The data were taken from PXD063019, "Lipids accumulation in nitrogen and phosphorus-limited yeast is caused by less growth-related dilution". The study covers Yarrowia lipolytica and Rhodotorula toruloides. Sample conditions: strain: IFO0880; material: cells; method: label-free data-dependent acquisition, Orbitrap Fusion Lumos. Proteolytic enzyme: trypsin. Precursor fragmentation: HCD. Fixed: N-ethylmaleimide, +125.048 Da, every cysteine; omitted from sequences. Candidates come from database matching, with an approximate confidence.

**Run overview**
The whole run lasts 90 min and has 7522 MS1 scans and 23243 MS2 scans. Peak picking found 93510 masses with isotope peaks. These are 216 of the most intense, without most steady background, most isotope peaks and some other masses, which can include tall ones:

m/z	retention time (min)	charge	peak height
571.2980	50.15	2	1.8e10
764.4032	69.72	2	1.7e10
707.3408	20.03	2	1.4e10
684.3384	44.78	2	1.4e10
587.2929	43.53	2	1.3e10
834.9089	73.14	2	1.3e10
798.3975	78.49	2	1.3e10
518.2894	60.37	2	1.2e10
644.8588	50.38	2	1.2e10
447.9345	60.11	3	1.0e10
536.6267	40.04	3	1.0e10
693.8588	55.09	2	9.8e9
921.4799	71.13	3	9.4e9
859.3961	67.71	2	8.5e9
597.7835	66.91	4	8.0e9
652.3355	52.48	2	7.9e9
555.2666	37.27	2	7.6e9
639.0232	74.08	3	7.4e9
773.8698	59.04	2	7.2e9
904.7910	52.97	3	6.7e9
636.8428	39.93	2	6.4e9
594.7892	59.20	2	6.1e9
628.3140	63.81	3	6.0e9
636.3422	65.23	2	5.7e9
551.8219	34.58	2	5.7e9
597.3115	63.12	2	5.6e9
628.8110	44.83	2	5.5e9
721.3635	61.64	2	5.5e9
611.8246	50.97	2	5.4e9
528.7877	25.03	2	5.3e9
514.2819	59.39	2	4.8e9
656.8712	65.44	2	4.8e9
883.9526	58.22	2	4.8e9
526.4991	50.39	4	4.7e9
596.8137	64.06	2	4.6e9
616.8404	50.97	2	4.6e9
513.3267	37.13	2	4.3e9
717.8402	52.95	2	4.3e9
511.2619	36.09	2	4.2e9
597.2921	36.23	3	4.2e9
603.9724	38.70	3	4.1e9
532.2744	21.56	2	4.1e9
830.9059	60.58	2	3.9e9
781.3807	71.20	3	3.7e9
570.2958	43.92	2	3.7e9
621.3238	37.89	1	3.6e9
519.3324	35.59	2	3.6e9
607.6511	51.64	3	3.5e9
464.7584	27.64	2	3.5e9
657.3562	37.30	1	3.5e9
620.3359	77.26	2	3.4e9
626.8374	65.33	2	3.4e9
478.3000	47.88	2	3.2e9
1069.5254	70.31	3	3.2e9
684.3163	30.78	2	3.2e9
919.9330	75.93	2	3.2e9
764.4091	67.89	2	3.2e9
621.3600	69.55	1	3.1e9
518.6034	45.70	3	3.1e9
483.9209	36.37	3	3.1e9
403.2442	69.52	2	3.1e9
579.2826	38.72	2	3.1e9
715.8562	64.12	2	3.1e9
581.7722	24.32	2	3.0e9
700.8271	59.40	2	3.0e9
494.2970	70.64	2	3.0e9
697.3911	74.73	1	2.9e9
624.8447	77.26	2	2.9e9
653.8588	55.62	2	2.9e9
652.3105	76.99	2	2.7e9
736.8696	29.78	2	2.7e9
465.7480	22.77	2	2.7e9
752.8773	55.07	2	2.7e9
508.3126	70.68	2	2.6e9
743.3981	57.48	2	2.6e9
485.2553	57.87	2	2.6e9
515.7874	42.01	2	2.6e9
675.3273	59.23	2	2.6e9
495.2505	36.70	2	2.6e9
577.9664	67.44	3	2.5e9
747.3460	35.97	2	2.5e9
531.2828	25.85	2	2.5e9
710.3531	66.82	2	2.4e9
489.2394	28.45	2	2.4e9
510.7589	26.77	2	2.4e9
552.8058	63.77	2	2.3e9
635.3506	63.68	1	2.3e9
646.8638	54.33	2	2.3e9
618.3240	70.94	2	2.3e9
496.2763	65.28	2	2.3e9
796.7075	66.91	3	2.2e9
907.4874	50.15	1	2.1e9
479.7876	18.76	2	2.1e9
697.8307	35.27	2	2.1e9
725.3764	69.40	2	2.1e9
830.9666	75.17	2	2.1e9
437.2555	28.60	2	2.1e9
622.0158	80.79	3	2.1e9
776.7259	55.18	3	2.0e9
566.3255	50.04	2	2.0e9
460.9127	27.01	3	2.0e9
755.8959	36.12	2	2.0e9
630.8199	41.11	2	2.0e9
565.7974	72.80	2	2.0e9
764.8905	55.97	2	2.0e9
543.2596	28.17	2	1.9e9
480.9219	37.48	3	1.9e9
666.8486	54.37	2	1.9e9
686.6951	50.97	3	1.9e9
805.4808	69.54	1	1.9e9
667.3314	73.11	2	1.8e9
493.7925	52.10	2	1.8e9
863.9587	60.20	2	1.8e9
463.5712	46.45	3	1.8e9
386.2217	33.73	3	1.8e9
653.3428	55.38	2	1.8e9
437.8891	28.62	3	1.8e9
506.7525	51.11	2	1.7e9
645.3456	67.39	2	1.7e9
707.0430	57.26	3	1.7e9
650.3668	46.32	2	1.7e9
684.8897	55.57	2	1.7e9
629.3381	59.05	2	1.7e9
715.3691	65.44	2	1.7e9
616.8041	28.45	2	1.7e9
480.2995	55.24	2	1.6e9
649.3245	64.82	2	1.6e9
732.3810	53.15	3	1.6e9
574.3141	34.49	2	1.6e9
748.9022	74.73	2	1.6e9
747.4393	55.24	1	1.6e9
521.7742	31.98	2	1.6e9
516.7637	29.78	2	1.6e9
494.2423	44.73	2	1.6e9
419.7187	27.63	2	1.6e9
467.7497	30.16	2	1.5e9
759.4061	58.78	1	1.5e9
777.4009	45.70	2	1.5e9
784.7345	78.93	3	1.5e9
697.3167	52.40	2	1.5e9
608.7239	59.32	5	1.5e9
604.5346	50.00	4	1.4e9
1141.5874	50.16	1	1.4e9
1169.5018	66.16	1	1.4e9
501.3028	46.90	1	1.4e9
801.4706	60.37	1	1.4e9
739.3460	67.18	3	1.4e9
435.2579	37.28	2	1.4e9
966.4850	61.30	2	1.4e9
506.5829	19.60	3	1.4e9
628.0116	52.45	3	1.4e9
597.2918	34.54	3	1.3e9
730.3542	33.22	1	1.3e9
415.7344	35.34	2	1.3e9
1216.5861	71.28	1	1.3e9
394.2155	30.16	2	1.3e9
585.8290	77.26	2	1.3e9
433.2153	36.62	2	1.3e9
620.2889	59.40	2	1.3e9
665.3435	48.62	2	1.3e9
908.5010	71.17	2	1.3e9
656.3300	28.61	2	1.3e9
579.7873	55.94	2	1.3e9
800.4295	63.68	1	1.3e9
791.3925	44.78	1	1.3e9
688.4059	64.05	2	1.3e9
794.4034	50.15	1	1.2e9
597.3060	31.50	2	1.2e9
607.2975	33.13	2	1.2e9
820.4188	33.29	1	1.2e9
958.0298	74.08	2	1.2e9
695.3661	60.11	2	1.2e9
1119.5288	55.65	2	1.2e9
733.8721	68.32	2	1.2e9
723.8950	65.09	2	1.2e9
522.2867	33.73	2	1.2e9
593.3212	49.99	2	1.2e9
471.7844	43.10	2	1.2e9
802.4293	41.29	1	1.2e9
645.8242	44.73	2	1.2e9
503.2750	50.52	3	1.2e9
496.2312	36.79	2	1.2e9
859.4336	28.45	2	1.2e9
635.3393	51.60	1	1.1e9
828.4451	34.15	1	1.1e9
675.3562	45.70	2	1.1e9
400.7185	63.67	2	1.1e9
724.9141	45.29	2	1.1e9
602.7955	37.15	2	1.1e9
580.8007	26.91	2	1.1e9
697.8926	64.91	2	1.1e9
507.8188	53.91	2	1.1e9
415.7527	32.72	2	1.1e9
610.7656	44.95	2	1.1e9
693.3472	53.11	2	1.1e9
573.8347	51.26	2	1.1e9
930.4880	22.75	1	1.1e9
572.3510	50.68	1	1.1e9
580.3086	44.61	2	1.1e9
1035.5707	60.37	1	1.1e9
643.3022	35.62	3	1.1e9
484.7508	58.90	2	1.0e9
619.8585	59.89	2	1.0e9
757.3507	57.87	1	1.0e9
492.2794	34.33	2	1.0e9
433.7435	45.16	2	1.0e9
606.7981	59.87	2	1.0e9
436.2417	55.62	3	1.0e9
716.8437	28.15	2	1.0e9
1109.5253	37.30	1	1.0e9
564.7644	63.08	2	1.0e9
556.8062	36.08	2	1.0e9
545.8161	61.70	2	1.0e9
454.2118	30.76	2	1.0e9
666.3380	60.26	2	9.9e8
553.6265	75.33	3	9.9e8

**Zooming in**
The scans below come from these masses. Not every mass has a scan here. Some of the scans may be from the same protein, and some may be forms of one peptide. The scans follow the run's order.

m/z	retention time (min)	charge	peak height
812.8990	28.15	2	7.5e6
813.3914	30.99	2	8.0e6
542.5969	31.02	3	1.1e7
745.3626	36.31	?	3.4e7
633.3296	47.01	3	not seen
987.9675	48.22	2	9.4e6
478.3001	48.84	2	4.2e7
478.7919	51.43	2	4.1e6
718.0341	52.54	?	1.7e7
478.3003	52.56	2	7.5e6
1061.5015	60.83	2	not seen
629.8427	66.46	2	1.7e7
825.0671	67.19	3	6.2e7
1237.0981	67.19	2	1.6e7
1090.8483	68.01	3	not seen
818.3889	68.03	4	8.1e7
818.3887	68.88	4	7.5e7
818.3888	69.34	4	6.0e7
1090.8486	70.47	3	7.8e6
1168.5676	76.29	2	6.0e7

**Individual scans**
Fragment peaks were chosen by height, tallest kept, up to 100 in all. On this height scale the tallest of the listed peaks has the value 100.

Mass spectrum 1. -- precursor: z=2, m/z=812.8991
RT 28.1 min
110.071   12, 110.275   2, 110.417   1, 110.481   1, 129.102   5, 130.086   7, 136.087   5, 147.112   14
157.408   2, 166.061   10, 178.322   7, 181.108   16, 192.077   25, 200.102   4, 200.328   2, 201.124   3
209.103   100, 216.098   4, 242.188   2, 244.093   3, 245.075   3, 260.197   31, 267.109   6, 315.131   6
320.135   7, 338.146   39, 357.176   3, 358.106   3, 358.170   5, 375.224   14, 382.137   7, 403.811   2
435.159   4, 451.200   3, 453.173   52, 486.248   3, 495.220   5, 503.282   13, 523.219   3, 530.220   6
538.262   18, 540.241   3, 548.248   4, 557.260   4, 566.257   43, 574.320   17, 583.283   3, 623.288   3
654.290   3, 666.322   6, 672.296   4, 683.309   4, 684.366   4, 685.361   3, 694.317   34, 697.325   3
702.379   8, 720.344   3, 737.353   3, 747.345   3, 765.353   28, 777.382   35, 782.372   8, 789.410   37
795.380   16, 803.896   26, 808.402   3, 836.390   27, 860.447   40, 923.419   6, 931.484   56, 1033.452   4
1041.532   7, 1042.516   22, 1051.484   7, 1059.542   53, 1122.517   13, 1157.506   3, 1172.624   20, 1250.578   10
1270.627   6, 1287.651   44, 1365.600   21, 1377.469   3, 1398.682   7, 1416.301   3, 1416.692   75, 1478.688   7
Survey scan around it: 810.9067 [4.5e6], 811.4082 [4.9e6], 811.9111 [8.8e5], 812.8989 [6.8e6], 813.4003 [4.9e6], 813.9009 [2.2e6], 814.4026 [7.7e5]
Plausible peptides:
1. AHEDIQAASQAQDIK (high, 99%)
Peak assignments: 110.07 immonium H; 129.10 y1-H2O; 130.09 y1-NH3; 147.11 y1; 181.11 a2; 200.10 internal QA; 209.10 b2; 216.10 internal SQ; 242.19 y2-H2O; 244.09 internal QD; 245.08 internal ED; 260.20 y2; 267.11 internal HE; 315.13 internal AQD; 320.14 b3-H2O; 338.15 b3; 357.18 internal DIQ; 358.17 internal QAAS; 375.22 y3; 382.14 internal HED; 435.16 b4-H2O; 453.17 b4; 495.22 internal HEDI; 503.28 y4; 538.26 a5; 548.25 b5-H2O; 566.26 b5; 574.32 y5; 666.32 a6; 683.31 b13 2+; 684.37 y6-H2O; 694.32 b6; 702.38 y6; 737.35 a7; 747.35 b7-H2O; 765.35 b7; 777.38 y14 2+; 789.41 y7; 803.90 precursor-H2O 2+; 836.39 b8; 860.45 y8; 923.42 b9; 931.48 y9; 1041.53 y10-H2O; 1042.52 y10-NH3; 1051.48 b10; 1059.54 y10; 1122.52 b11; 1172.62 y11; 1250.58 b12; 1270.63 y12-NH3; 1287.65 y12; 1365.60 b13; 1398.68 y13-H2O; 1416.69 y13; 1478.69 b14

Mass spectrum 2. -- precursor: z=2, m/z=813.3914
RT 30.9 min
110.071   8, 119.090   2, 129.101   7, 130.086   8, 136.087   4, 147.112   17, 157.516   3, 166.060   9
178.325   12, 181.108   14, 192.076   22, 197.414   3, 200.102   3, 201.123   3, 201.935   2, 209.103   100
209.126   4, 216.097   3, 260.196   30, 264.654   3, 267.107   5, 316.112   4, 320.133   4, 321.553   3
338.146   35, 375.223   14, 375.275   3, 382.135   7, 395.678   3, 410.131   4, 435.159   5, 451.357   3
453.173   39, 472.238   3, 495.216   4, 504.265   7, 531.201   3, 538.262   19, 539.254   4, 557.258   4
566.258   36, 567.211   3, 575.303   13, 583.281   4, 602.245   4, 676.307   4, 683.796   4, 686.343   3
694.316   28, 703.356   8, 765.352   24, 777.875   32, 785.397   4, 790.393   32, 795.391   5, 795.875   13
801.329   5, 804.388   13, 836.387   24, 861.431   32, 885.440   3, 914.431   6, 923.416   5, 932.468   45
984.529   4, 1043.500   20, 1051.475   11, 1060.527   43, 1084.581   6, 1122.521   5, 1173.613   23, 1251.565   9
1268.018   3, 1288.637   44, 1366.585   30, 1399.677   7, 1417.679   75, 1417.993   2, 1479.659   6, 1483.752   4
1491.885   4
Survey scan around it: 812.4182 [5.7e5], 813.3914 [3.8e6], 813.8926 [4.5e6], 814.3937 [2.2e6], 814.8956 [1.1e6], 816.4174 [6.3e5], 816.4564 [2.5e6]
Relative to scan 1, the neutral mass is about 0.98 Da heavier. The peaks in common include scan 1's b7, b8, b9, b10, b11, y1, y2 and y3. Shifted by that mass, divided by the ion's charge: that scan's b12 to 1251.57, b13 to 1366.59, b13 2+ to 683.80, b14 to 1479.66, y4 to 504.27.
Plausible peptides:
1. AHEDIQAASQAQ[+0.9840]DIK (high, 99%)
Peak assignments: 110.07 immonium H; 129.10 y1-H2O; 130.09 y1-NH3; 147.11 y1; 181.11 a2; 200.10 internal QA; 209.10 b2; 216.10 internal SQ; 260.20 y2; 267.11 internal HE; 316.11 internal AQ[+0.9840]D; 320.13 b3-H2O; 338.15 b3; 375.22 y3; 382.14 internal HED; 435.16 b4-H2O; 453.17 b4; 495.22 internal HEDI; 504.27 y4; 538.26 a5; 566.26 b5; 575.30 y5; 676.31 b6-H2O; 683.80 b13 2+; 686.34 y6-NH3; 694.32 b6; 703.36 y6; 765.35 b7; 777.88 y14 2+; 790.39 y7; 804.39 precursor-H2O 2+; 836.39 b8; 861.43 y8; 923.42 b9; 932.47 y9; 1043.50 y10-NH3; 1051.48 b10; 1060.53 y10; 1122.52 b11; 1173.61 y11; 1251.57 b12; 1288.64 y12; 1366.59 b13; 1399.68 y13-H2O; 1417.68 y13; 1479.66 b14

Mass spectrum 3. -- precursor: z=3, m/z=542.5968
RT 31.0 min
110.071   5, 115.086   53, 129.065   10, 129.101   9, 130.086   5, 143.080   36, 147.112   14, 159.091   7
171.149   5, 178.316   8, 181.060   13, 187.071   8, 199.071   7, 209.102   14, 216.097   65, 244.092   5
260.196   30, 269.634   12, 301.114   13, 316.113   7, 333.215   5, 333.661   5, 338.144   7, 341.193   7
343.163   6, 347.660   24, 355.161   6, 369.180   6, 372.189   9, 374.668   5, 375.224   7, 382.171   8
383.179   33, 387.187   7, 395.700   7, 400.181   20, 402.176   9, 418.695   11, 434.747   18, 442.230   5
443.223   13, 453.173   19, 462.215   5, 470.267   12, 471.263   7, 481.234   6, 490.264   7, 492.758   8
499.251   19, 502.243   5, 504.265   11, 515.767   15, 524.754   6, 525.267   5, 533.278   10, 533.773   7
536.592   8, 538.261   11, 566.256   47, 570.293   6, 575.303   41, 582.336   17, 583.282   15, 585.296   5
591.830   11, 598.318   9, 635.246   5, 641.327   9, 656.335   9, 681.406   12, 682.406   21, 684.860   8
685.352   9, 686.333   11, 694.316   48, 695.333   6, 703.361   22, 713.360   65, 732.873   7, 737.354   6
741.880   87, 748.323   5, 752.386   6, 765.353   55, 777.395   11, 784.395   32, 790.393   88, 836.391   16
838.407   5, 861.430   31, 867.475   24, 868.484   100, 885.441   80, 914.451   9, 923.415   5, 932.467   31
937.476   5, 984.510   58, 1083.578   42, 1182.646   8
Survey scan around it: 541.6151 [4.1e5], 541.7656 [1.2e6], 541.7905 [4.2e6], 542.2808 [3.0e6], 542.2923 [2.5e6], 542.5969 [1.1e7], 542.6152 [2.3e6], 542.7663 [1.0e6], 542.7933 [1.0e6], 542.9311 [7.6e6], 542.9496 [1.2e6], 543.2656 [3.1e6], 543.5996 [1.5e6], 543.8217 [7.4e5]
Same neutral mass as scan 2, in a different charge state and at about the same time. The peaks in common include that scan's y2, y3, y4, y5, y6, y7, y8 and y9.
Plausible peptides:
1. AHEDIQAASQAQ[+0.9840]DIK (high, 99%)
Peak assignments: 110.07 immonium H; 129.10 y1-H2O; 130.09 y1-NH3; 147.11 y1; 209.10 b2; 260.20 y2; 316.11 internal AQ[+0.9840]D; 338.14 b3; 347.66 b6 2+; 374.67 b7-NH3 2+; 375.22 y3; 383.18 b7 2+; 387.19 y7-NH3 2+; 395.70 y7 2+; 418.70 b8 2+; 453.17 b4; 462.22 b9 2+; 504.27 y4; 536.59 precursor-H2O 3+; 538.26 a5; 566.26 b5; 575.30 y5; 685.35 y6-H2O; 686.33 y6-NH3; 694.32 b6; 703.36 y6; 737.35 a7; 748.32 b7-NH3; 765.35 b7; 790.39 y7; 836.39 b8; 861.43 y8; 914.45 y9-H2O; 923.42 b9; 932.47 y9

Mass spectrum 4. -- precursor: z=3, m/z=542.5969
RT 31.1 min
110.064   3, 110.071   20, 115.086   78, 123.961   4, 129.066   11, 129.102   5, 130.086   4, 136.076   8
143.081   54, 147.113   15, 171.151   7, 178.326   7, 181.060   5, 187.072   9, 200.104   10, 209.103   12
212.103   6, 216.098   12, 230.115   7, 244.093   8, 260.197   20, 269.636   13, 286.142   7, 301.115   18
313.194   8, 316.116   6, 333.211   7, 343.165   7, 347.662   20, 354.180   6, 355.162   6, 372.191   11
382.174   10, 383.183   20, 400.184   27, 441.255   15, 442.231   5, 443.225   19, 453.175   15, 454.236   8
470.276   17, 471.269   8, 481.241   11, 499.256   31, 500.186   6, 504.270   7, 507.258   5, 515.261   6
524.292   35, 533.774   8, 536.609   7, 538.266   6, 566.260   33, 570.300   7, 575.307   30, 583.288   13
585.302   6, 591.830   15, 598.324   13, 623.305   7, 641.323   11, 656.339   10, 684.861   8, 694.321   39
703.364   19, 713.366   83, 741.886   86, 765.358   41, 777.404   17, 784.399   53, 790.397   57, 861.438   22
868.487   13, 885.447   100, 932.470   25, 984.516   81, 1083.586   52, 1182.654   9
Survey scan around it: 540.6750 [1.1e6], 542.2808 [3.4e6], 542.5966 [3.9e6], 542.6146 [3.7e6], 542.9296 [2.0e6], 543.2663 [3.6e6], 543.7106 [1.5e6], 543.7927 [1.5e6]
The same precursor as scan 3 and at about the same time. The peaks in common include scan 3's y1, y2, y4, y5, y6, y7, y8 and y9.
Plausible peptides:
1. AHEDIQAASQAQ[+0.9840]DIK (fairly high, 95%)
Peak assignments: 110.07 immonium H; 129.10 y1-H2O; 130.09 y1-NH3; 147.11 y1; 209.10 b2; 212.10 internal AAS-H2O; 230.12 internal AAS; 260.20 y2; 316.12 internal AQ[+0.9840]D; 347.66 b6 2+; 383.18 b7 2+; 453.18 b4; 504.27 y4; 538.27 a5; 566.26 b5; 575.31 y5; 694.32 b6; 703.36 y6; 765.36 b7; 790.40 y7; 861.44 y8; 932.47 y9

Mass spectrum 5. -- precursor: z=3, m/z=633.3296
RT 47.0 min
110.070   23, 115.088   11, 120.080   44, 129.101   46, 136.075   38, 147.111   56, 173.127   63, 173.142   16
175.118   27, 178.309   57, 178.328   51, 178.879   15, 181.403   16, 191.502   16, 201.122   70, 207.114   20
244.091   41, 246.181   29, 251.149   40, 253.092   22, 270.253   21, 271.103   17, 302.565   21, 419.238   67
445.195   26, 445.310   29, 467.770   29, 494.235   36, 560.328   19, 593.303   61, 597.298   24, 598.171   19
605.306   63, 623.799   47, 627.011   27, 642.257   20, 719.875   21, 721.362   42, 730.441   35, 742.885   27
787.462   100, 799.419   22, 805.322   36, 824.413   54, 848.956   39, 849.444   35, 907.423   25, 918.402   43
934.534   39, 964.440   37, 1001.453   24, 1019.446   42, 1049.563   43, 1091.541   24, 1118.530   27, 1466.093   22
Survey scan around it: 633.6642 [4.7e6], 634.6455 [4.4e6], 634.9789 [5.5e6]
Plausible peptides:
1. LHDQVQQDFGGLDGLKK (high, 99%)
Peak assignments: 110.07 immonium H; 120.08 immonium F; 129.10 y1-H2O; 147.11 y1; 251.15 b2; 445.31 y4; 467.77 y9 2+; 494.24 b4; 560.33 y5; 593.30 b5; 721.36 b6; 730.44 y7; 787.46 y8; 824.41 y15 2+; 934.53 y9; 964.44 b8; 1049.56 y10

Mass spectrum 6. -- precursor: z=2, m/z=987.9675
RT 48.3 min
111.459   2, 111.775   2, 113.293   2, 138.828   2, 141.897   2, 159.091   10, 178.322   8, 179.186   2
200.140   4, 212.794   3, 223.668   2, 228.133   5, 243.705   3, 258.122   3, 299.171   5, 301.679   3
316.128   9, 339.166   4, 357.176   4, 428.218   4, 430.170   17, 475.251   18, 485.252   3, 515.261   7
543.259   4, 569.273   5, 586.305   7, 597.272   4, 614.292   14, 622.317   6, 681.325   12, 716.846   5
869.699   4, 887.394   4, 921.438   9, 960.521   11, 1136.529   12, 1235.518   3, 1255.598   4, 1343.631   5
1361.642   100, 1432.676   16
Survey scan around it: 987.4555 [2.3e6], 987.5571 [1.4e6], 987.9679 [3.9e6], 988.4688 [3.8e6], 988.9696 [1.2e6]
Plausible peptides:
1. WENLAPQSQGGGQFPSSGK (fairly high, 90%)
Peak assignments: 159.09 immonium W; 200.14 internal NL-CO; 228.13 internal NL; 299.17 internal NLA; 316.13 b2; 339.17 internal ENL-H2O; 357.18 internal ENL; 430.17 b3; 475.25 y5; 515.26 a4; 543.26 b4; 614.29 b5; 622.32 y6; 681.33 y14 2+; 716.85 y15 2+; 921.44 y10; 1136.53 y12; 1343.63 y14-H2O; 1361.64 y14; 1432.68 y15

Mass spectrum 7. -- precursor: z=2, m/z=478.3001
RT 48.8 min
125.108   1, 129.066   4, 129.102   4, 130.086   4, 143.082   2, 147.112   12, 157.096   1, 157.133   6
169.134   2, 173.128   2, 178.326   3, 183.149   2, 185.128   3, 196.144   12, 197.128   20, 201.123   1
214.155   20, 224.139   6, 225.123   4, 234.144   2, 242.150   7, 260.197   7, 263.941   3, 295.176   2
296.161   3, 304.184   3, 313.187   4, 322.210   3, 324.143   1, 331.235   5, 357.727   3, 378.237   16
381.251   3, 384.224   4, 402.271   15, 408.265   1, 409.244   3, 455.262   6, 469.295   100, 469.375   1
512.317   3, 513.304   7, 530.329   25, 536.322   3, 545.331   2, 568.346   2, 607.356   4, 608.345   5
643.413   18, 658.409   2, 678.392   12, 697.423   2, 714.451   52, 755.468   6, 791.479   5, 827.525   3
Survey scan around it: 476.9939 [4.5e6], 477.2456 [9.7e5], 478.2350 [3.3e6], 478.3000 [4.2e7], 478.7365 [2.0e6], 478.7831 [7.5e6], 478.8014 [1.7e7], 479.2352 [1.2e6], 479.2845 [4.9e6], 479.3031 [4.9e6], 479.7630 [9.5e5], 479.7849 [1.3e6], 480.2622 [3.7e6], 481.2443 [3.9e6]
Plausible peptides:
1. QIALQAAIK (high, 99%)
Peak assignments: 129.10 y1-H2O; 130.09 y1-NH3; 143.08 internal AA; 147.11 y1; 157.13 internal IA-CO; 185.13 internal IA; 214.16 a2; 224.14 b2-H2O; 225.12 b2-NH3; 242.15 b2; 260.20 y2; 295.18 b3-H2O; 296.16 b3-NH3; 313.19 b3; 322.21 y6 2+; 331.24 y3; 357.73 y7 2+; 384.22 internal ALQA; 402.27 y4; 408.27 b4-H2O; 409.24 b4-NH3; 469.30 precursor-H2O 2+; 513.30 y5-NH3; 530.33 y5; 536.32 b5-H2O; 607.36 b6-H2O; 608.35 b6-NH3; 643.41 y6; 678.39 b7-H2O; 697.42 y7-NH3; 714.45 y7; 791.48 b8-H2O

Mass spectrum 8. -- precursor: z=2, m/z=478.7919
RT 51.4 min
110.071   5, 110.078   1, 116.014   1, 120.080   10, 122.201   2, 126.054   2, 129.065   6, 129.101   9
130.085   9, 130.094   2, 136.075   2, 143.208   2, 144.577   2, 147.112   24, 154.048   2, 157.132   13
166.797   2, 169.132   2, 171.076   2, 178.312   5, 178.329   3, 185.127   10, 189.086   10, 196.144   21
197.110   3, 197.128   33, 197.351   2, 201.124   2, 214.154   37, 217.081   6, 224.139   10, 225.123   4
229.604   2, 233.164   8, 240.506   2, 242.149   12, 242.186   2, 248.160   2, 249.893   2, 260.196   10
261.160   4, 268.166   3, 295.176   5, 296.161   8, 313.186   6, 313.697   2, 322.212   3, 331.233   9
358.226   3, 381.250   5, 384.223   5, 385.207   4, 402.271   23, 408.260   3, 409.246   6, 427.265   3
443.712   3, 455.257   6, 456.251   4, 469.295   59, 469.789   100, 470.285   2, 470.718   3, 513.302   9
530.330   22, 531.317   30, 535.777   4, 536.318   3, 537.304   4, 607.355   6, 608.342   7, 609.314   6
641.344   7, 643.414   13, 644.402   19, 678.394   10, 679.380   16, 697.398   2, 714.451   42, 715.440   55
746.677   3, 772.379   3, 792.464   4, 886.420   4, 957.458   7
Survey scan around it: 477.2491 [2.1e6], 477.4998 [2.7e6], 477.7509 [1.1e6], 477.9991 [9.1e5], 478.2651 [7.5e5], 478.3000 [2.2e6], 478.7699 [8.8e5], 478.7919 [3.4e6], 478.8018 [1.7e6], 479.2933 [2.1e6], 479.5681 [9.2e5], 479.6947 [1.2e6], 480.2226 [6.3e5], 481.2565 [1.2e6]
Against scan 7, the neutral mass is about 0.98 Da heavier. The peaks in common include that scan's b2, b3, y1, y2, y3 and y4. Shifted by that mass, divided by the ion's charge: scan 7's y5 to 531.32, y6 to 644.40, y7 to 715.44, y7 2+ to 358.23.
Plausible peptides:
1. QIALQ[+0.9840]AAIK (medium, 70%)
2. QIALQAAIK at M+1 (very low, 25%)
The 1 Da shift has two readings: isotope or deamidation.
Peak assignments under the best match: 129.10 y1-H2O; 130.09 y1-NH3; 147.11 y1; 157.13 internal IA-CO; 185.13 internal IA; 214.15 a2; 224.14 b2-H2O; 225.12 b2-NH3; 242.15 b2; 242.19 y2-H2O; 260.20 y2; 295.18 b3-H2O; 296.16 b3-NH3; 313.19 b3; 331.23 y3; 358.23 y7 2+; 385.21 internal ALQ[+0.9840]A; 402.27 y4; 408.26 b4-H2O; 409.25 b4-NH3; 469.79 precursor-H2O 2+; 470.29 precursor-NH3 2+; 531.32 y5; 537.30 b5-H2O; 608.34 b6-H2O; 609.31 b6-NH3; 644.40 y6; 679.38 b7-H2O; 697.40 b7; 715.44 y7; 792.46 b8-H2O

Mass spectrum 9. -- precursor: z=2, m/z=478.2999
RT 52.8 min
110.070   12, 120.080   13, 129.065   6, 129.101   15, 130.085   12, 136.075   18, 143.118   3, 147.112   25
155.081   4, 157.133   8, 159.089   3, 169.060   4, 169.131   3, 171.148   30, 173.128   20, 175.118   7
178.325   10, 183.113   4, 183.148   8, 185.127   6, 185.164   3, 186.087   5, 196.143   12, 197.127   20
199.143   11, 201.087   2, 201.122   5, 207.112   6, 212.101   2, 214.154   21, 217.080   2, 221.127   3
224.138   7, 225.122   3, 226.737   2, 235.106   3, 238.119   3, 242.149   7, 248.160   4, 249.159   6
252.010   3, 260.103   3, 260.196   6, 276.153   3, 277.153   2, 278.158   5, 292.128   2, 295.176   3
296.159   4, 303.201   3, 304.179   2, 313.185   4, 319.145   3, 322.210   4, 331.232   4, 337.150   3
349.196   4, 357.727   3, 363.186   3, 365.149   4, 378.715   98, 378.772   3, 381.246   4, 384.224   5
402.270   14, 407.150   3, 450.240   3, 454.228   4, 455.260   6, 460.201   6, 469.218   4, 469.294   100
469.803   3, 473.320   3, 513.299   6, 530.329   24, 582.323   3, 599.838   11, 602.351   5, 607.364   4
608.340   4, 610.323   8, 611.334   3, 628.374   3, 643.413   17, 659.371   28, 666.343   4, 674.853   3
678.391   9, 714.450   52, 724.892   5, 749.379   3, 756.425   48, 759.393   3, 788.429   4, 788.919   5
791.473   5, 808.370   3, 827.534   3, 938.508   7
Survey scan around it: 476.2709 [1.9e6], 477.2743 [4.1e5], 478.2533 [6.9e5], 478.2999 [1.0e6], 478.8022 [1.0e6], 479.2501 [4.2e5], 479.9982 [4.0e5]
The same precursor as scan 7, but 4 min later. Shared peaks include scan 7's y2, y3, y4, y5, y6, y6 2+, y7 and y7 2+.
Plausible peptides:
1. QIALQAAIK (high, 99%)
Peak assignments: 129.10 y1-H2O; 130.09 y1-NH3; 147.11 y1; 214.15 a2; 224.14 b2-H2O; 225.12 b2-NH3; 242.15 b2; 260.20 y2; 295.18 b3-H2O; 296.16 b3-NH3; 313.19 b3; 322.21 y6 2+; 331.23 y3; 357.73 y7 2+; 384.22 internal ALQA; 402.27 y4; 469.29 precursor-H2O 2+; 513.30 y5-NH3; 530.33 y5; 608.34 b6-NH3; 643.41 y6; 678.39 b7-H2O; 714.45 y7; 791.47 b8-H2O; 827.53 y8

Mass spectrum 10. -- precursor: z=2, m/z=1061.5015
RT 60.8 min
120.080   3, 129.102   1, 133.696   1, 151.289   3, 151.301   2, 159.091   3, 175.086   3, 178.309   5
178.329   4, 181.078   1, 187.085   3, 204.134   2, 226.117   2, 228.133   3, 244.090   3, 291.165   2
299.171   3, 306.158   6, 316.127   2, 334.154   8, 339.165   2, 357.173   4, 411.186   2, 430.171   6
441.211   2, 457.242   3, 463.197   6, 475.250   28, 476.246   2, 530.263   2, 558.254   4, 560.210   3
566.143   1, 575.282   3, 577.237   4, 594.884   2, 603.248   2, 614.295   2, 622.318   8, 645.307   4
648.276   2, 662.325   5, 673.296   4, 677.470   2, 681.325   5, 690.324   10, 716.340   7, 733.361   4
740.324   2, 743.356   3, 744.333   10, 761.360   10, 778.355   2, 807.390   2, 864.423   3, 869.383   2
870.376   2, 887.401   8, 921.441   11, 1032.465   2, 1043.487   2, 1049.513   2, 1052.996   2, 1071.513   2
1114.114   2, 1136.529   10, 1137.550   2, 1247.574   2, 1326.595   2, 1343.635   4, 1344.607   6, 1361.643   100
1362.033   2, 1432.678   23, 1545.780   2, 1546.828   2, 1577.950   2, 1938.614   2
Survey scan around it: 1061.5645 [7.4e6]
Against scan 6, this peptide measures about 147.07 Da heavier. Shared peaks include that scan's y5, y6, y10, y12, y14, y14 2+ and y15. Moved by the same mass: scan 6's b2 to 463.20 (b3 here), b3 to 577.24 (b4 here), b4 to 690.32 (b5 here), b5 to 761.36 (b6 here).
Plausible peptides:
1. FWENLAPQSQGGGQFPSSGK (high, 99%)
Peak assignments: 120.08 immonium F; 129.10 y1-H2O; 159.09 immonium W; 204.13 y2; 226.12 internal PQ; 228.13 internal NL; 291.17 y3; 299.17 internal NLA; 306.16 a2; 316.13 internal WE; 334.15 b2; 430.17 internal WEN; 441.21 internal PQSQ; 457.24 y5-H2O; 463.20 b3; 475.25 y5; 560.21 b4-NH3; 577.24 b4; 622.32 y6; 662.33 a5; 673.30 b5-NH3; 681.33 y14 2+; 690.32 b5; 733.36 a6; 743.36 b6-H2O; 744.33 b6-NH3; 761.36 b6; 864.42 y9; 921.44 y10; 1032.47 y11-NH3; 1053.00 precursor-NH3 2+; 1136.53 y12; 1247.57 y13-NH3; 1343.64 y14-H2O; 1344.61 y14-NH3; 1361.64 y14; 1432.68 y15

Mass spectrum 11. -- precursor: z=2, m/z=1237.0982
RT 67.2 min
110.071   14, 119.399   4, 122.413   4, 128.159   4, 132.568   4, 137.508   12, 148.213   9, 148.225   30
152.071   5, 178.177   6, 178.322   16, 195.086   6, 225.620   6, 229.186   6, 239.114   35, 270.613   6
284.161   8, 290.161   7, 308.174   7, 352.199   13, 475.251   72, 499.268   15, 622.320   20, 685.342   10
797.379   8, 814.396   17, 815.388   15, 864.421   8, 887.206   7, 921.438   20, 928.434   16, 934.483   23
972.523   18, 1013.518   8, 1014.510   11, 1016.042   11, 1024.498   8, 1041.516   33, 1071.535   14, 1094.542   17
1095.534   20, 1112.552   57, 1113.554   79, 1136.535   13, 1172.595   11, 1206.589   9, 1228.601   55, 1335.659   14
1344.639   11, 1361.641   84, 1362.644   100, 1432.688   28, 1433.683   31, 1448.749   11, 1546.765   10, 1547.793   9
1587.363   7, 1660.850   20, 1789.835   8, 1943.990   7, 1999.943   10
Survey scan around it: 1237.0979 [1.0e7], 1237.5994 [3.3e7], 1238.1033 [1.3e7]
Relative to scan 10, the neutral mass is about 351.19 Da heavier. The peaks in common include that scan's y5, y6, y9, y10, y12, y14 and y15. Moved by the same mass: scan 10's b2 to 685.34 (b5 here), b3 to 814.40 (b6 here), b4 to 928.43 (b7 here), b5 to 1041.52 (b8 here), b6 to 1112.55 (b9 here).
Plausible peptides:
1. HTLFWENLAPQSQGGGQFPSSGK (high, 99%)
Peak assignments: 110.07 immonium H; 239.11 b2; 352.20 b3; 475.25 y5; 499.27 b4; 622.32 y6; 685.34 b5; 814.40 b6; 864.42 y9; 921.44 y10; 928.43 b7; 1013.52 a8; 1024.50 b8-NH3; 1041.52 b8; 1094.54 b9-H2O; 1095.53 b9-NH3; 1112.55 b9; 1113.55 b9 M+1; 1136.54 y12; 1228.60 precursor-NH3 2+; 1361.64 y14; 1362.64 y14 M+1; 1432.69 y15; 1433.68 y15 M+1

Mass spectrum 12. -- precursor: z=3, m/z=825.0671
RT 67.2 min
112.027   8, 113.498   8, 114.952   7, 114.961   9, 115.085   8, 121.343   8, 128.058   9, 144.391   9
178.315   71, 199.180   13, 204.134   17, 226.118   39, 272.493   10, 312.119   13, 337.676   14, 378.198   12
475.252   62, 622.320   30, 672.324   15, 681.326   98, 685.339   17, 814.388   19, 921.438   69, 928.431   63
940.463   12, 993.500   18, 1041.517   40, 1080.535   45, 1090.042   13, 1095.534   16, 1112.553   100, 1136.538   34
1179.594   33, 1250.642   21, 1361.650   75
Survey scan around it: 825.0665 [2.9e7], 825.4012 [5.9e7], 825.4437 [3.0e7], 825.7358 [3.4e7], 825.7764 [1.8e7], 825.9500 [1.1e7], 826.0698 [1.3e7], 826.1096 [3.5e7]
Same neutral mass as scan 11, in a different charge state and at about the same time. Recurring here: that scan's b7, b8, b9, y5, y6, y10, y12 and y14.
Plausible peptides:
1. HTLFWENLAPQSQGGGQFPSSGK (high, 99%)
Peak assignments: 204.13 y2; 226.12 internal PQ; 378.20 y4; 475.25 y5; 622.32 y6; 672.32 y14-H2O 2+; 681.33 y14 2+; 685.34 b5; 814.39 b6; 921.44 y10; 928.43 b7; 1041.52 b8; 1095.53 b9-NH3; 1112.55 b9; 1136.54 y12; 1361.65 y14

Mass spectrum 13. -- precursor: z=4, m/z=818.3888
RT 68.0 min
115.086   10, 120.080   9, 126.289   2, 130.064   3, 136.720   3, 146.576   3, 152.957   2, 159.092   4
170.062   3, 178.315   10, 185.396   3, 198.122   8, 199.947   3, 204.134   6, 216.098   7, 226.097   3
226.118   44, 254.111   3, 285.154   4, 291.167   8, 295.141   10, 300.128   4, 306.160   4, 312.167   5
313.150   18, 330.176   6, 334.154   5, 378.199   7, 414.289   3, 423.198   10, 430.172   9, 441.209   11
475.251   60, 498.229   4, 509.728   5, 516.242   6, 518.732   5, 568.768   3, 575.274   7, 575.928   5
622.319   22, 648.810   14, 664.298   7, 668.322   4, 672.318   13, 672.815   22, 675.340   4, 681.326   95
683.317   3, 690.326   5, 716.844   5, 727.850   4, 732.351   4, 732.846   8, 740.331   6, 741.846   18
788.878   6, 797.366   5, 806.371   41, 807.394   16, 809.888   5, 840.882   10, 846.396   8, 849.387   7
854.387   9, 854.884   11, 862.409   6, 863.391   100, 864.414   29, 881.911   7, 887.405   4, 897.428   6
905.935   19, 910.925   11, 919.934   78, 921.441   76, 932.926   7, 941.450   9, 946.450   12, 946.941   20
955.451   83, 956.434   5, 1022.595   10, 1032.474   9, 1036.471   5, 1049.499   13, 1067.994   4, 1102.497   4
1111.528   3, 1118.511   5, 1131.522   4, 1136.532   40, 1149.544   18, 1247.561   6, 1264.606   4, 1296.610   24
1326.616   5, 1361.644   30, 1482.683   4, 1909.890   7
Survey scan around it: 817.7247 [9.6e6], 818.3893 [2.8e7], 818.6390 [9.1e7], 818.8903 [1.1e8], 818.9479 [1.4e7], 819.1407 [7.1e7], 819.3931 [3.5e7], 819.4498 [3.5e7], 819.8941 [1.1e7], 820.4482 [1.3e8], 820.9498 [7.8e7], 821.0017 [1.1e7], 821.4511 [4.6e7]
Relative to scan 11, the neutral mass is about 797.34 Da heavier. Shared peaks include scan 11's y5, y6, y9, y10, y12 and y14. Moved by the same mass: scan 11's b3 to 1149.54 (b11 here), b4 to 1296.61 (b12 here), b5 to 1482.68 (b13 here), b9 to 1909.89 (b17 here).
Plausible peptides:
1. FN[+0.9840]GGGHINHTLFWENLAPQSQGGGQFPSSGK (medium, 75%)
2. FNGGGHIN[+0.9840]HTLFWENLAPQSQGGGQFPSSGK (very low, 15%)
The peaks do not settle the modification site.
Peak assignments under the best match: 120.08 immonium F; 159.09 immonium W; 198.12 internal PQ-CO; 204.13 y2; 216.10 internal QS; 226.12 internal PQ; 291.17 y3; 295.14 internal PQS-H2O; 300.13 internal QGGG; 306.16 internal FW-CO; 313.15 internal PQS; 334.15 internal FW; 378.20 y4; 430.17 internal WEN; 441.21 internal PQSQ; 475.25 y5; 498.23 internal PQSQG; 509.73 b10-H2O 2+; 516.24 y11-H2O 2+; 518.73 b10 2+; 568.77 y12 2+; 575.27 b11 2+; 575.93 b15 3+; 622.32 y6; 648.81 b12 2+; 672.32 y14-H2O 2+; 672.82 y14-NH3 2+; 681.33 y14 2+; 716.84 y15 2+; 732.85 b13-H2O 2+; 741.85 b13 2+; 797.37 b14-H2O 2+; 806.37 b14 2+; 807.39 y8; 854.39 b15-H2O 2+; 854.88 b15-NH3 2+; 863.39 b15 2+; 864.41 y9; 910.93 b16-H2O 2+; 919.93 b16 2+; 921.44 y10; 946.94 b17-NH3 2+; 955.45 b17 2+; 1032.47 y11-NH3; 1049.50 y11; 1111.53 b20 2+; 1118.51 y12-H2O; 1131.52 b11-H2O; 1136.53 y12; 1149.54 b11; 1247.56 y13-NH3; 1296.61 b12; 1361.64 y14; 1482.68 b13; 1909.89 b17

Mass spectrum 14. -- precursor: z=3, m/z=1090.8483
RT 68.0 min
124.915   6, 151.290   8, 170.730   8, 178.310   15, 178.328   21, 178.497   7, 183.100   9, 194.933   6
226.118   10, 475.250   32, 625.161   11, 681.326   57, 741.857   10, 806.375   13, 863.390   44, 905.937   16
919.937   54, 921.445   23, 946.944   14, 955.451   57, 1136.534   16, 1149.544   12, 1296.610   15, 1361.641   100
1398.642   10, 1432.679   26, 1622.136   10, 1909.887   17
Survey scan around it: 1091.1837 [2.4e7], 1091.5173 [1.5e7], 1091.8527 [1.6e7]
Compared with scan 11, the neutral mass is about 797.34 Da heavier. The peaks in common include that scan's y5, y10, y12, y14 and y15. Moved by the same mass: scan 11's b3 to 1149.54 (b11 here), b4 to 1296.61 (b12 here), b9 to 1909.89 (b17 here).
Plausible peptides:
1. FN[+0.9840]GGGHINHTLFWENLAPQSQGGGQFPSSGK (medium, 75%)
2. FNGGGHIN[+0.9840]HTLFWENLAPQSQGGGQFPSSGK (very low, 10%)
3. other (very low, 15%)
The peaks do not settle the modification site.
Peak assignments under the best match: 226.12 internal PQ; 475.25 y5; 681.33 y14 2+; 741.86 b13 2+; 806.38 b14 2+; 863.39 b15 2+; 919.94 b16 2+; 921.45 y10; 946.94 b17-NH3 2+; 955.45 b17 2+; 1136.53 y12; 1149.54 b11; 1296.61 b12; 1361.64 y14; 1398.64 b26 2+; 1432.68 y15; 1909.89 b17

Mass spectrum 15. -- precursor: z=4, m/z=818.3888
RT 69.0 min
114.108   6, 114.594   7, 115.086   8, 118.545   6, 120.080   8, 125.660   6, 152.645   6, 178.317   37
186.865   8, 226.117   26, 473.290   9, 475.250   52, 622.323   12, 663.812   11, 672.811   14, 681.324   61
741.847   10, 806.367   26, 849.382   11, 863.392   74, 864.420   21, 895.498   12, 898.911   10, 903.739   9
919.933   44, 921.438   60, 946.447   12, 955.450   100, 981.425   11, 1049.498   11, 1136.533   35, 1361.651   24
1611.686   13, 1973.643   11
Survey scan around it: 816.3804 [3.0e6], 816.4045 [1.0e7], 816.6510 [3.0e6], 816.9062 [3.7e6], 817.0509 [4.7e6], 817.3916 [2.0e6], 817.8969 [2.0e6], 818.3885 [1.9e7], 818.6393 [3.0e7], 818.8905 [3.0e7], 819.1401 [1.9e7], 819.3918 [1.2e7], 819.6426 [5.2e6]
Compared with scan 11, this peptide measures about 797.34 Da heavier. Shared peaks include scan 11's y5, y6, y9, y10, y12 and y14.
Plausible peptides:
1. FN[+0.9840]GGGHINHTLFWENLAPQSQGGGQFPSSGK (medium, 70%)
2. FNGGGHIN[+0.9840]HTLFWENLAPQSQGGGQFPSSGK (very low, 10%)
3. other (very low, 20%)
The peaks do not settle the modification site.
Peak assignments under the best match: 120.08 immonium F; 226.12 internal PQ; 475.25 y5; 622.32 y6; 672.81 y14-NH3 2+; 681.32 y14 2+; 741.85 b13 2+; 806.37 b14 2+; 863.39 b15 2+; 864.42 y9; 919.93 b16 2+; 921.44 y10; 955.45 b17 2+; 1049.50 y11; 1136.53 y12; 1361.65 y14

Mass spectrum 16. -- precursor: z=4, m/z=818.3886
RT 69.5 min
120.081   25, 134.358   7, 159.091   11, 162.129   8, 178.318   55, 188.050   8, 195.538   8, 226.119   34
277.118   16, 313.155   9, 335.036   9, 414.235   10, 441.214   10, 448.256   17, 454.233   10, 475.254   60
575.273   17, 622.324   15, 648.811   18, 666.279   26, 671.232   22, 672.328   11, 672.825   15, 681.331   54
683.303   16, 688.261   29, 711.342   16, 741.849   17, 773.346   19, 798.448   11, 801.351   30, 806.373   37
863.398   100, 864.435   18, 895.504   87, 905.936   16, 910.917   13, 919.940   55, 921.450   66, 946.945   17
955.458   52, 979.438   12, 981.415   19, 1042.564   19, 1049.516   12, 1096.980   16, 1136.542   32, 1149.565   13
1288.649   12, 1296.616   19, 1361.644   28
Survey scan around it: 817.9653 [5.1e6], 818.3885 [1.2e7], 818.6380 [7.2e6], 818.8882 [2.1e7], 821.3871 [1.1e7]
Against scan 11, the neutral mass is about 797.34 Da heavier. Recurring here: scan 11's y5, y6, y9, y10, y12 and y14. Moved by the same mass: that scan's b3 to 1149.57 (b11 here), b4 to 1296.62 (b12 here).
Plausible peptides:
1. FN[+0.9840]GGGHINHTLFWENLAPQSQGGGQFPSSGK (medium, 75%)
2. FNGGGHIN[+0.9840]HTLFWENLAPQSQGGGQFPSSGK (very low, 5%)
3. other (very low, 20%)
The peaks do not settle the modification site.
Peak assignments under the best match: 120.08 immonium F; 159.09 immonium W; 226.12 internal PQ; 277.12 b6-H2O 2+; 313.16 internal PQS; 441.21 internal PQSQ; 475.25 y5; 575.27 b11 2+; 622.32 y6; 648.81 b12 2+; 672.33 y14-H2O 2+; 672.83 y14-NH3 2+; 681.33 y14 2+; 741.85 b13 2+; 806.37 b14 2+; 863.40 b15 2+; 864.44 y9; 910.92 b16-H2O 2+; 919.94 b16 2+; 921.45 y10; 946.95 b17-NH3 2+; 955.46 b17 2+; 1049.52 y11; 1136.54 y12; 1149.57 b11; 1296.62 b12; 1361.64 y14

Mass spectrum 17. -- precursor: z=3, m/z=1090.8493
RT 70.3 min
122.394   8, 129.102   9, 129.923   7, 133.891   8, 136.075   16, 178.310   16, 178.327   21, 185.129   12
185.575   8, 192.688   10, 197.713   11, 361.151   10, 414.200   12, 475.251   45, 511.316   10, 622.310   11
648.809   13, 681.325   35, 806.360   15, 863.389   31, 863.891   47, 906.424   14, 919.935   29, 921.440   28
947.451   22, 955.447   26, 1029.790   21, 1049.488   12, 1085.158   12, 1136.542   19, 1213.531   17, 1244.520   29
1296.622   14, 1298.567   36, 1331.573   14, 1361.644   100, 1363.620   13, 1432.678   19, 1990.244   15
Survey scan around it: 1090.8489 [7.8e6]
Against scan 11, the neutral mass is about 797.34 Da heavier. The peaks in common include scan 11's y5, y6, y10, y12, y14 and y15. Shifted by that mass: that scan's b4 to 1296.62 (b12 here).
Plausible peptides:
1. FN[+0.9840]GGGHINHTLFWENLAPQSQGGGQFPSSGK (medium, 70%)
2. FNGGGHIN[+0.9840]HTLFWENLAPQSQGGGQFPSSGK (very low, 10%)
3. other (very low, 20%)
The peaks do not settle the modification site.
Peak assignments under the best match: 129.10 y1-H2O; 185.13 internal LA; 475.25 y5; 622.31 y6; 648.81 b12 2+; 681.33 y14 2+; 806.36 b14 2+; 863.39 b15 2+; 863.89 b15 2+ M+1; 919.94 b16 2+; 921.44 y10; 955.45 b17 2+; 1049.49 y11; 1085.16 precursor-NH3 3+; 1136.54 y12; 1296.62 b12; 1361.64 y14; 1432.68 y15

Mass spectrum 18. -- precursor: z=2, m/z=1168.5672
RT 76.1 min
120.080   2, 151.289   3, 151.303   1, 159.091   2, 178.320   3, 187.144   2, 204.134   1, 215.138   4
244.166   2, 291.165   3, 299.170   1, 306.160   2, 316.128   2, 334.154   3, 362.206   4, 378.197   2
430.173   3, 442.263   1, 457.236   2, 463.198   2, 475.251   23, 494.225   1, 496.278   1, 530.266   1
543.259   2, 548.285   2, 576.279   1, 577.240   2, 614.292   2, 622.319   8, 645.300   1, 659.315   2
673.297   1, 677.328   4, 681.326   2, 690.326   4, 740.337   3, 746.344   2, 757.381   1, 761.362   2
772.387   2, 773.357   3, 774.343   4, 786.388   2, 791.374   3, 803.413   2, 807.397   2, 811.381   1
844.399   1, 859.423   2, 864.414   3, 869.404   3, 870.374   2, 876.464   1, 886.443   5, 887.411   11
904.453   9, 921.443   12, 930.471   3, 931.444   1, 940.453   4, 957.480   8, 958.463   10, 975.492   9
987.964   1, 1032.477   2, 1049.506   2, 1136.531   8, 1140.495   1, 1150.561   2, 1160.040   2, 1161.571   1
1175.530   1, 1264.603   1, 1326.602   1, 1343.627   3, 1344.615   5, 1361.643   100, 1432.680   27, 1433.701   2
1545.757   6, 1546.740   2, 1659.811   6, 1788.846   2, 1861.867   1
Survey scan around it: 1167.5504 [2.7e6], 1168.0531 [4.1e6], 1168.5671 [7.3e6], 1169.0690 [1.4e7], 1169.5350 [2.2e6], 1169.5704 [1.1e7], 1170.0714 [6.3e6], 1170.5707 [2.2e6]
Compared with scan 12, the neutral mass is about 137.06 Da lighter. Recurring here: scan 12's y2, y4, y5, y6, y10, y12, y14 and y14 2+. Shifted by that mass: that scan's b5 to 548.29 (b4 here), b6 to 677.33 (b5 here), b7 to 791.37 (b6 here), b8 to 904.45 (b7 here), b9 to 975.49 (b8 here).
Plausible peptides:
1. TLFWENLAPQSQGGGQFPSSGK (high, 99%)
Peak assignments: 120.08 immonium F; 159.09 immonium W; 187.14 a2; 204.13 y2; 215.14 b2; 291.17 y3; 299.17 internal NLA; 306.16 internal FW-CO; 316.13 internal WE; 334.15 internal FW; 362.21 b3; 378.20 y4; 430.17 internal WEN; 457.24 y5-H2O; 463.20 internal FWE; 475.25 y5; 548.29 b4; 576.28 internal LFWE; 577.24 internal FWEN; 622.32 y6; 659.32 b5-H2O; 677.33 b5; 681.33 y14 2+; 773.36 b6-H2O; 774.34 b6-NH3; 791.37 b6; 807.40 y8; 864.41 y9; 876.46 a7; 886.44 b7-H2O; 904.45 b7; 921.44 y10; 957.48 b8-H2O; 958.46 b8-NH3; 975.49 b8; 987.96 y19 2+; 1032.48 y11-NH3; 1049.51 y11; 1136.53 y12; 1160.04 precursor-NH3 2+; 1343.63 y14-H2O; 1344.62 y14-NH3; 1361.64 y14; 1432.68 y15; 1545.76 y16; 1659.81 y17; 1788.85 y18; 1861.87 b17

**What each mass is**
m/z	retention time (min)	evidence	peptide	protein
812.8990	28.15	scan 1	AHEDIQAASQAQDIK	Superoxide dismutase (A0A2T0A5F0)
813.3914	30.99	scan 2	AHEDIQAASQAQ[+0.9840]DIK	Superoxide dismutase (A0A2T0A5F0)
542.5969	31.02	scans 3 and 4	AHEDIQAASQAQ[+0.9840]DIK	Superoxide dismutase (A0A2T0A5F0)
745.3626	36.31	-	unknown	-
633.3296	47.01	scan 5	LHDQVQQDFGGLDGLKK	Superoxide dismutase (A0A2T0A5F0)
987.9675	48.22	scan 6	WENLAPQSQGGGQFPSSGK	Superoxide dismutase (A0A2T0A5F0)
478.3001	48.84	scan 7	QIALQAAIK	Superoxide dismutase (A0A2T0A5F0)
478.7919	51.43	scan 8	QIALQ[+0.9840]AAIK (uncertain)	Superoxide dismutase (A0A2T0A5F0)
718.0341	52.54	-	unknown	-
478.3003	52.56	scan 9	QIALQAAIK	Superoxide dismutase (A0A2T0A5F0)
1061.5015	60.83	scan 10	FWENLAPQSQGGGQFPSSGK	Superoxide dismutase (A0A2T0A5F0)
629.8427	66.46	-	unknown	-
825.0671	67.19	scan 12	HTLFWENLAPQSQGGGQFPSSGK	Superoxide dismutase (A0A2T0A5F0)
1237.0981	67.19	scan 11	HTLFWENLAPQSQGGGQFPSSGK	Superoxide dismutase (A0A2T0A5F0)
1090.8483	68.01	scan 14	FN[+0.9840]GGGHINHTLFWENLAPQSQGGGQFPSSGK (uncertain)	Superoxide dismutase (A0A2T0A5F0), if the peptide is right
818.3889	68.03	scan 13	FN[+0.9840]GGGHINHTLFWENLAPQSQGGGQFPSSGK (site uncertain)	Superoxide dismutase (A0A2T0A5F0)
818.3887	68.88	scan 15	FN[+0.9840]GGGHINHTLFWENLAPQSQGGGQFPSSGK (uncertain)	Superoxide dismutase (A0A2T0A5F0), if the peptide is right
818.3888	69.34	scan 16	FN[+0.9840]GGGHINHTLFWENLAPQSQGGGQFPSSGK (site uncertain)	Superoxide dismutase (A0A2T0A5F0)
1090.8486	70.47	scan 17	FN[+0.9840]GGGHINHTLFWENLAPQSQGGGQFPSSGK (uncertain)	Superoxide dismutase (A0A2T0A5F0), if the peptide is right
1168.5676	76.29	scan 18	TLFWENLAPQSQGGGQFPSSGK	Superoxide dismutase (A0A2T0A5F0)

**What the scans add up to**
- Scans 1, 2, 3, 4, 5, 6, 7, 8, 9, 10, 11, 12, 13, 16 and 18: 8 peptides of Superoxide dismutase (AAT19DRAFT_15909, A0A2T0A5F0). These scans cover residues 56-70 and 72-128 of its 212 residues. Scans 14, 15 and 17 may belong here too.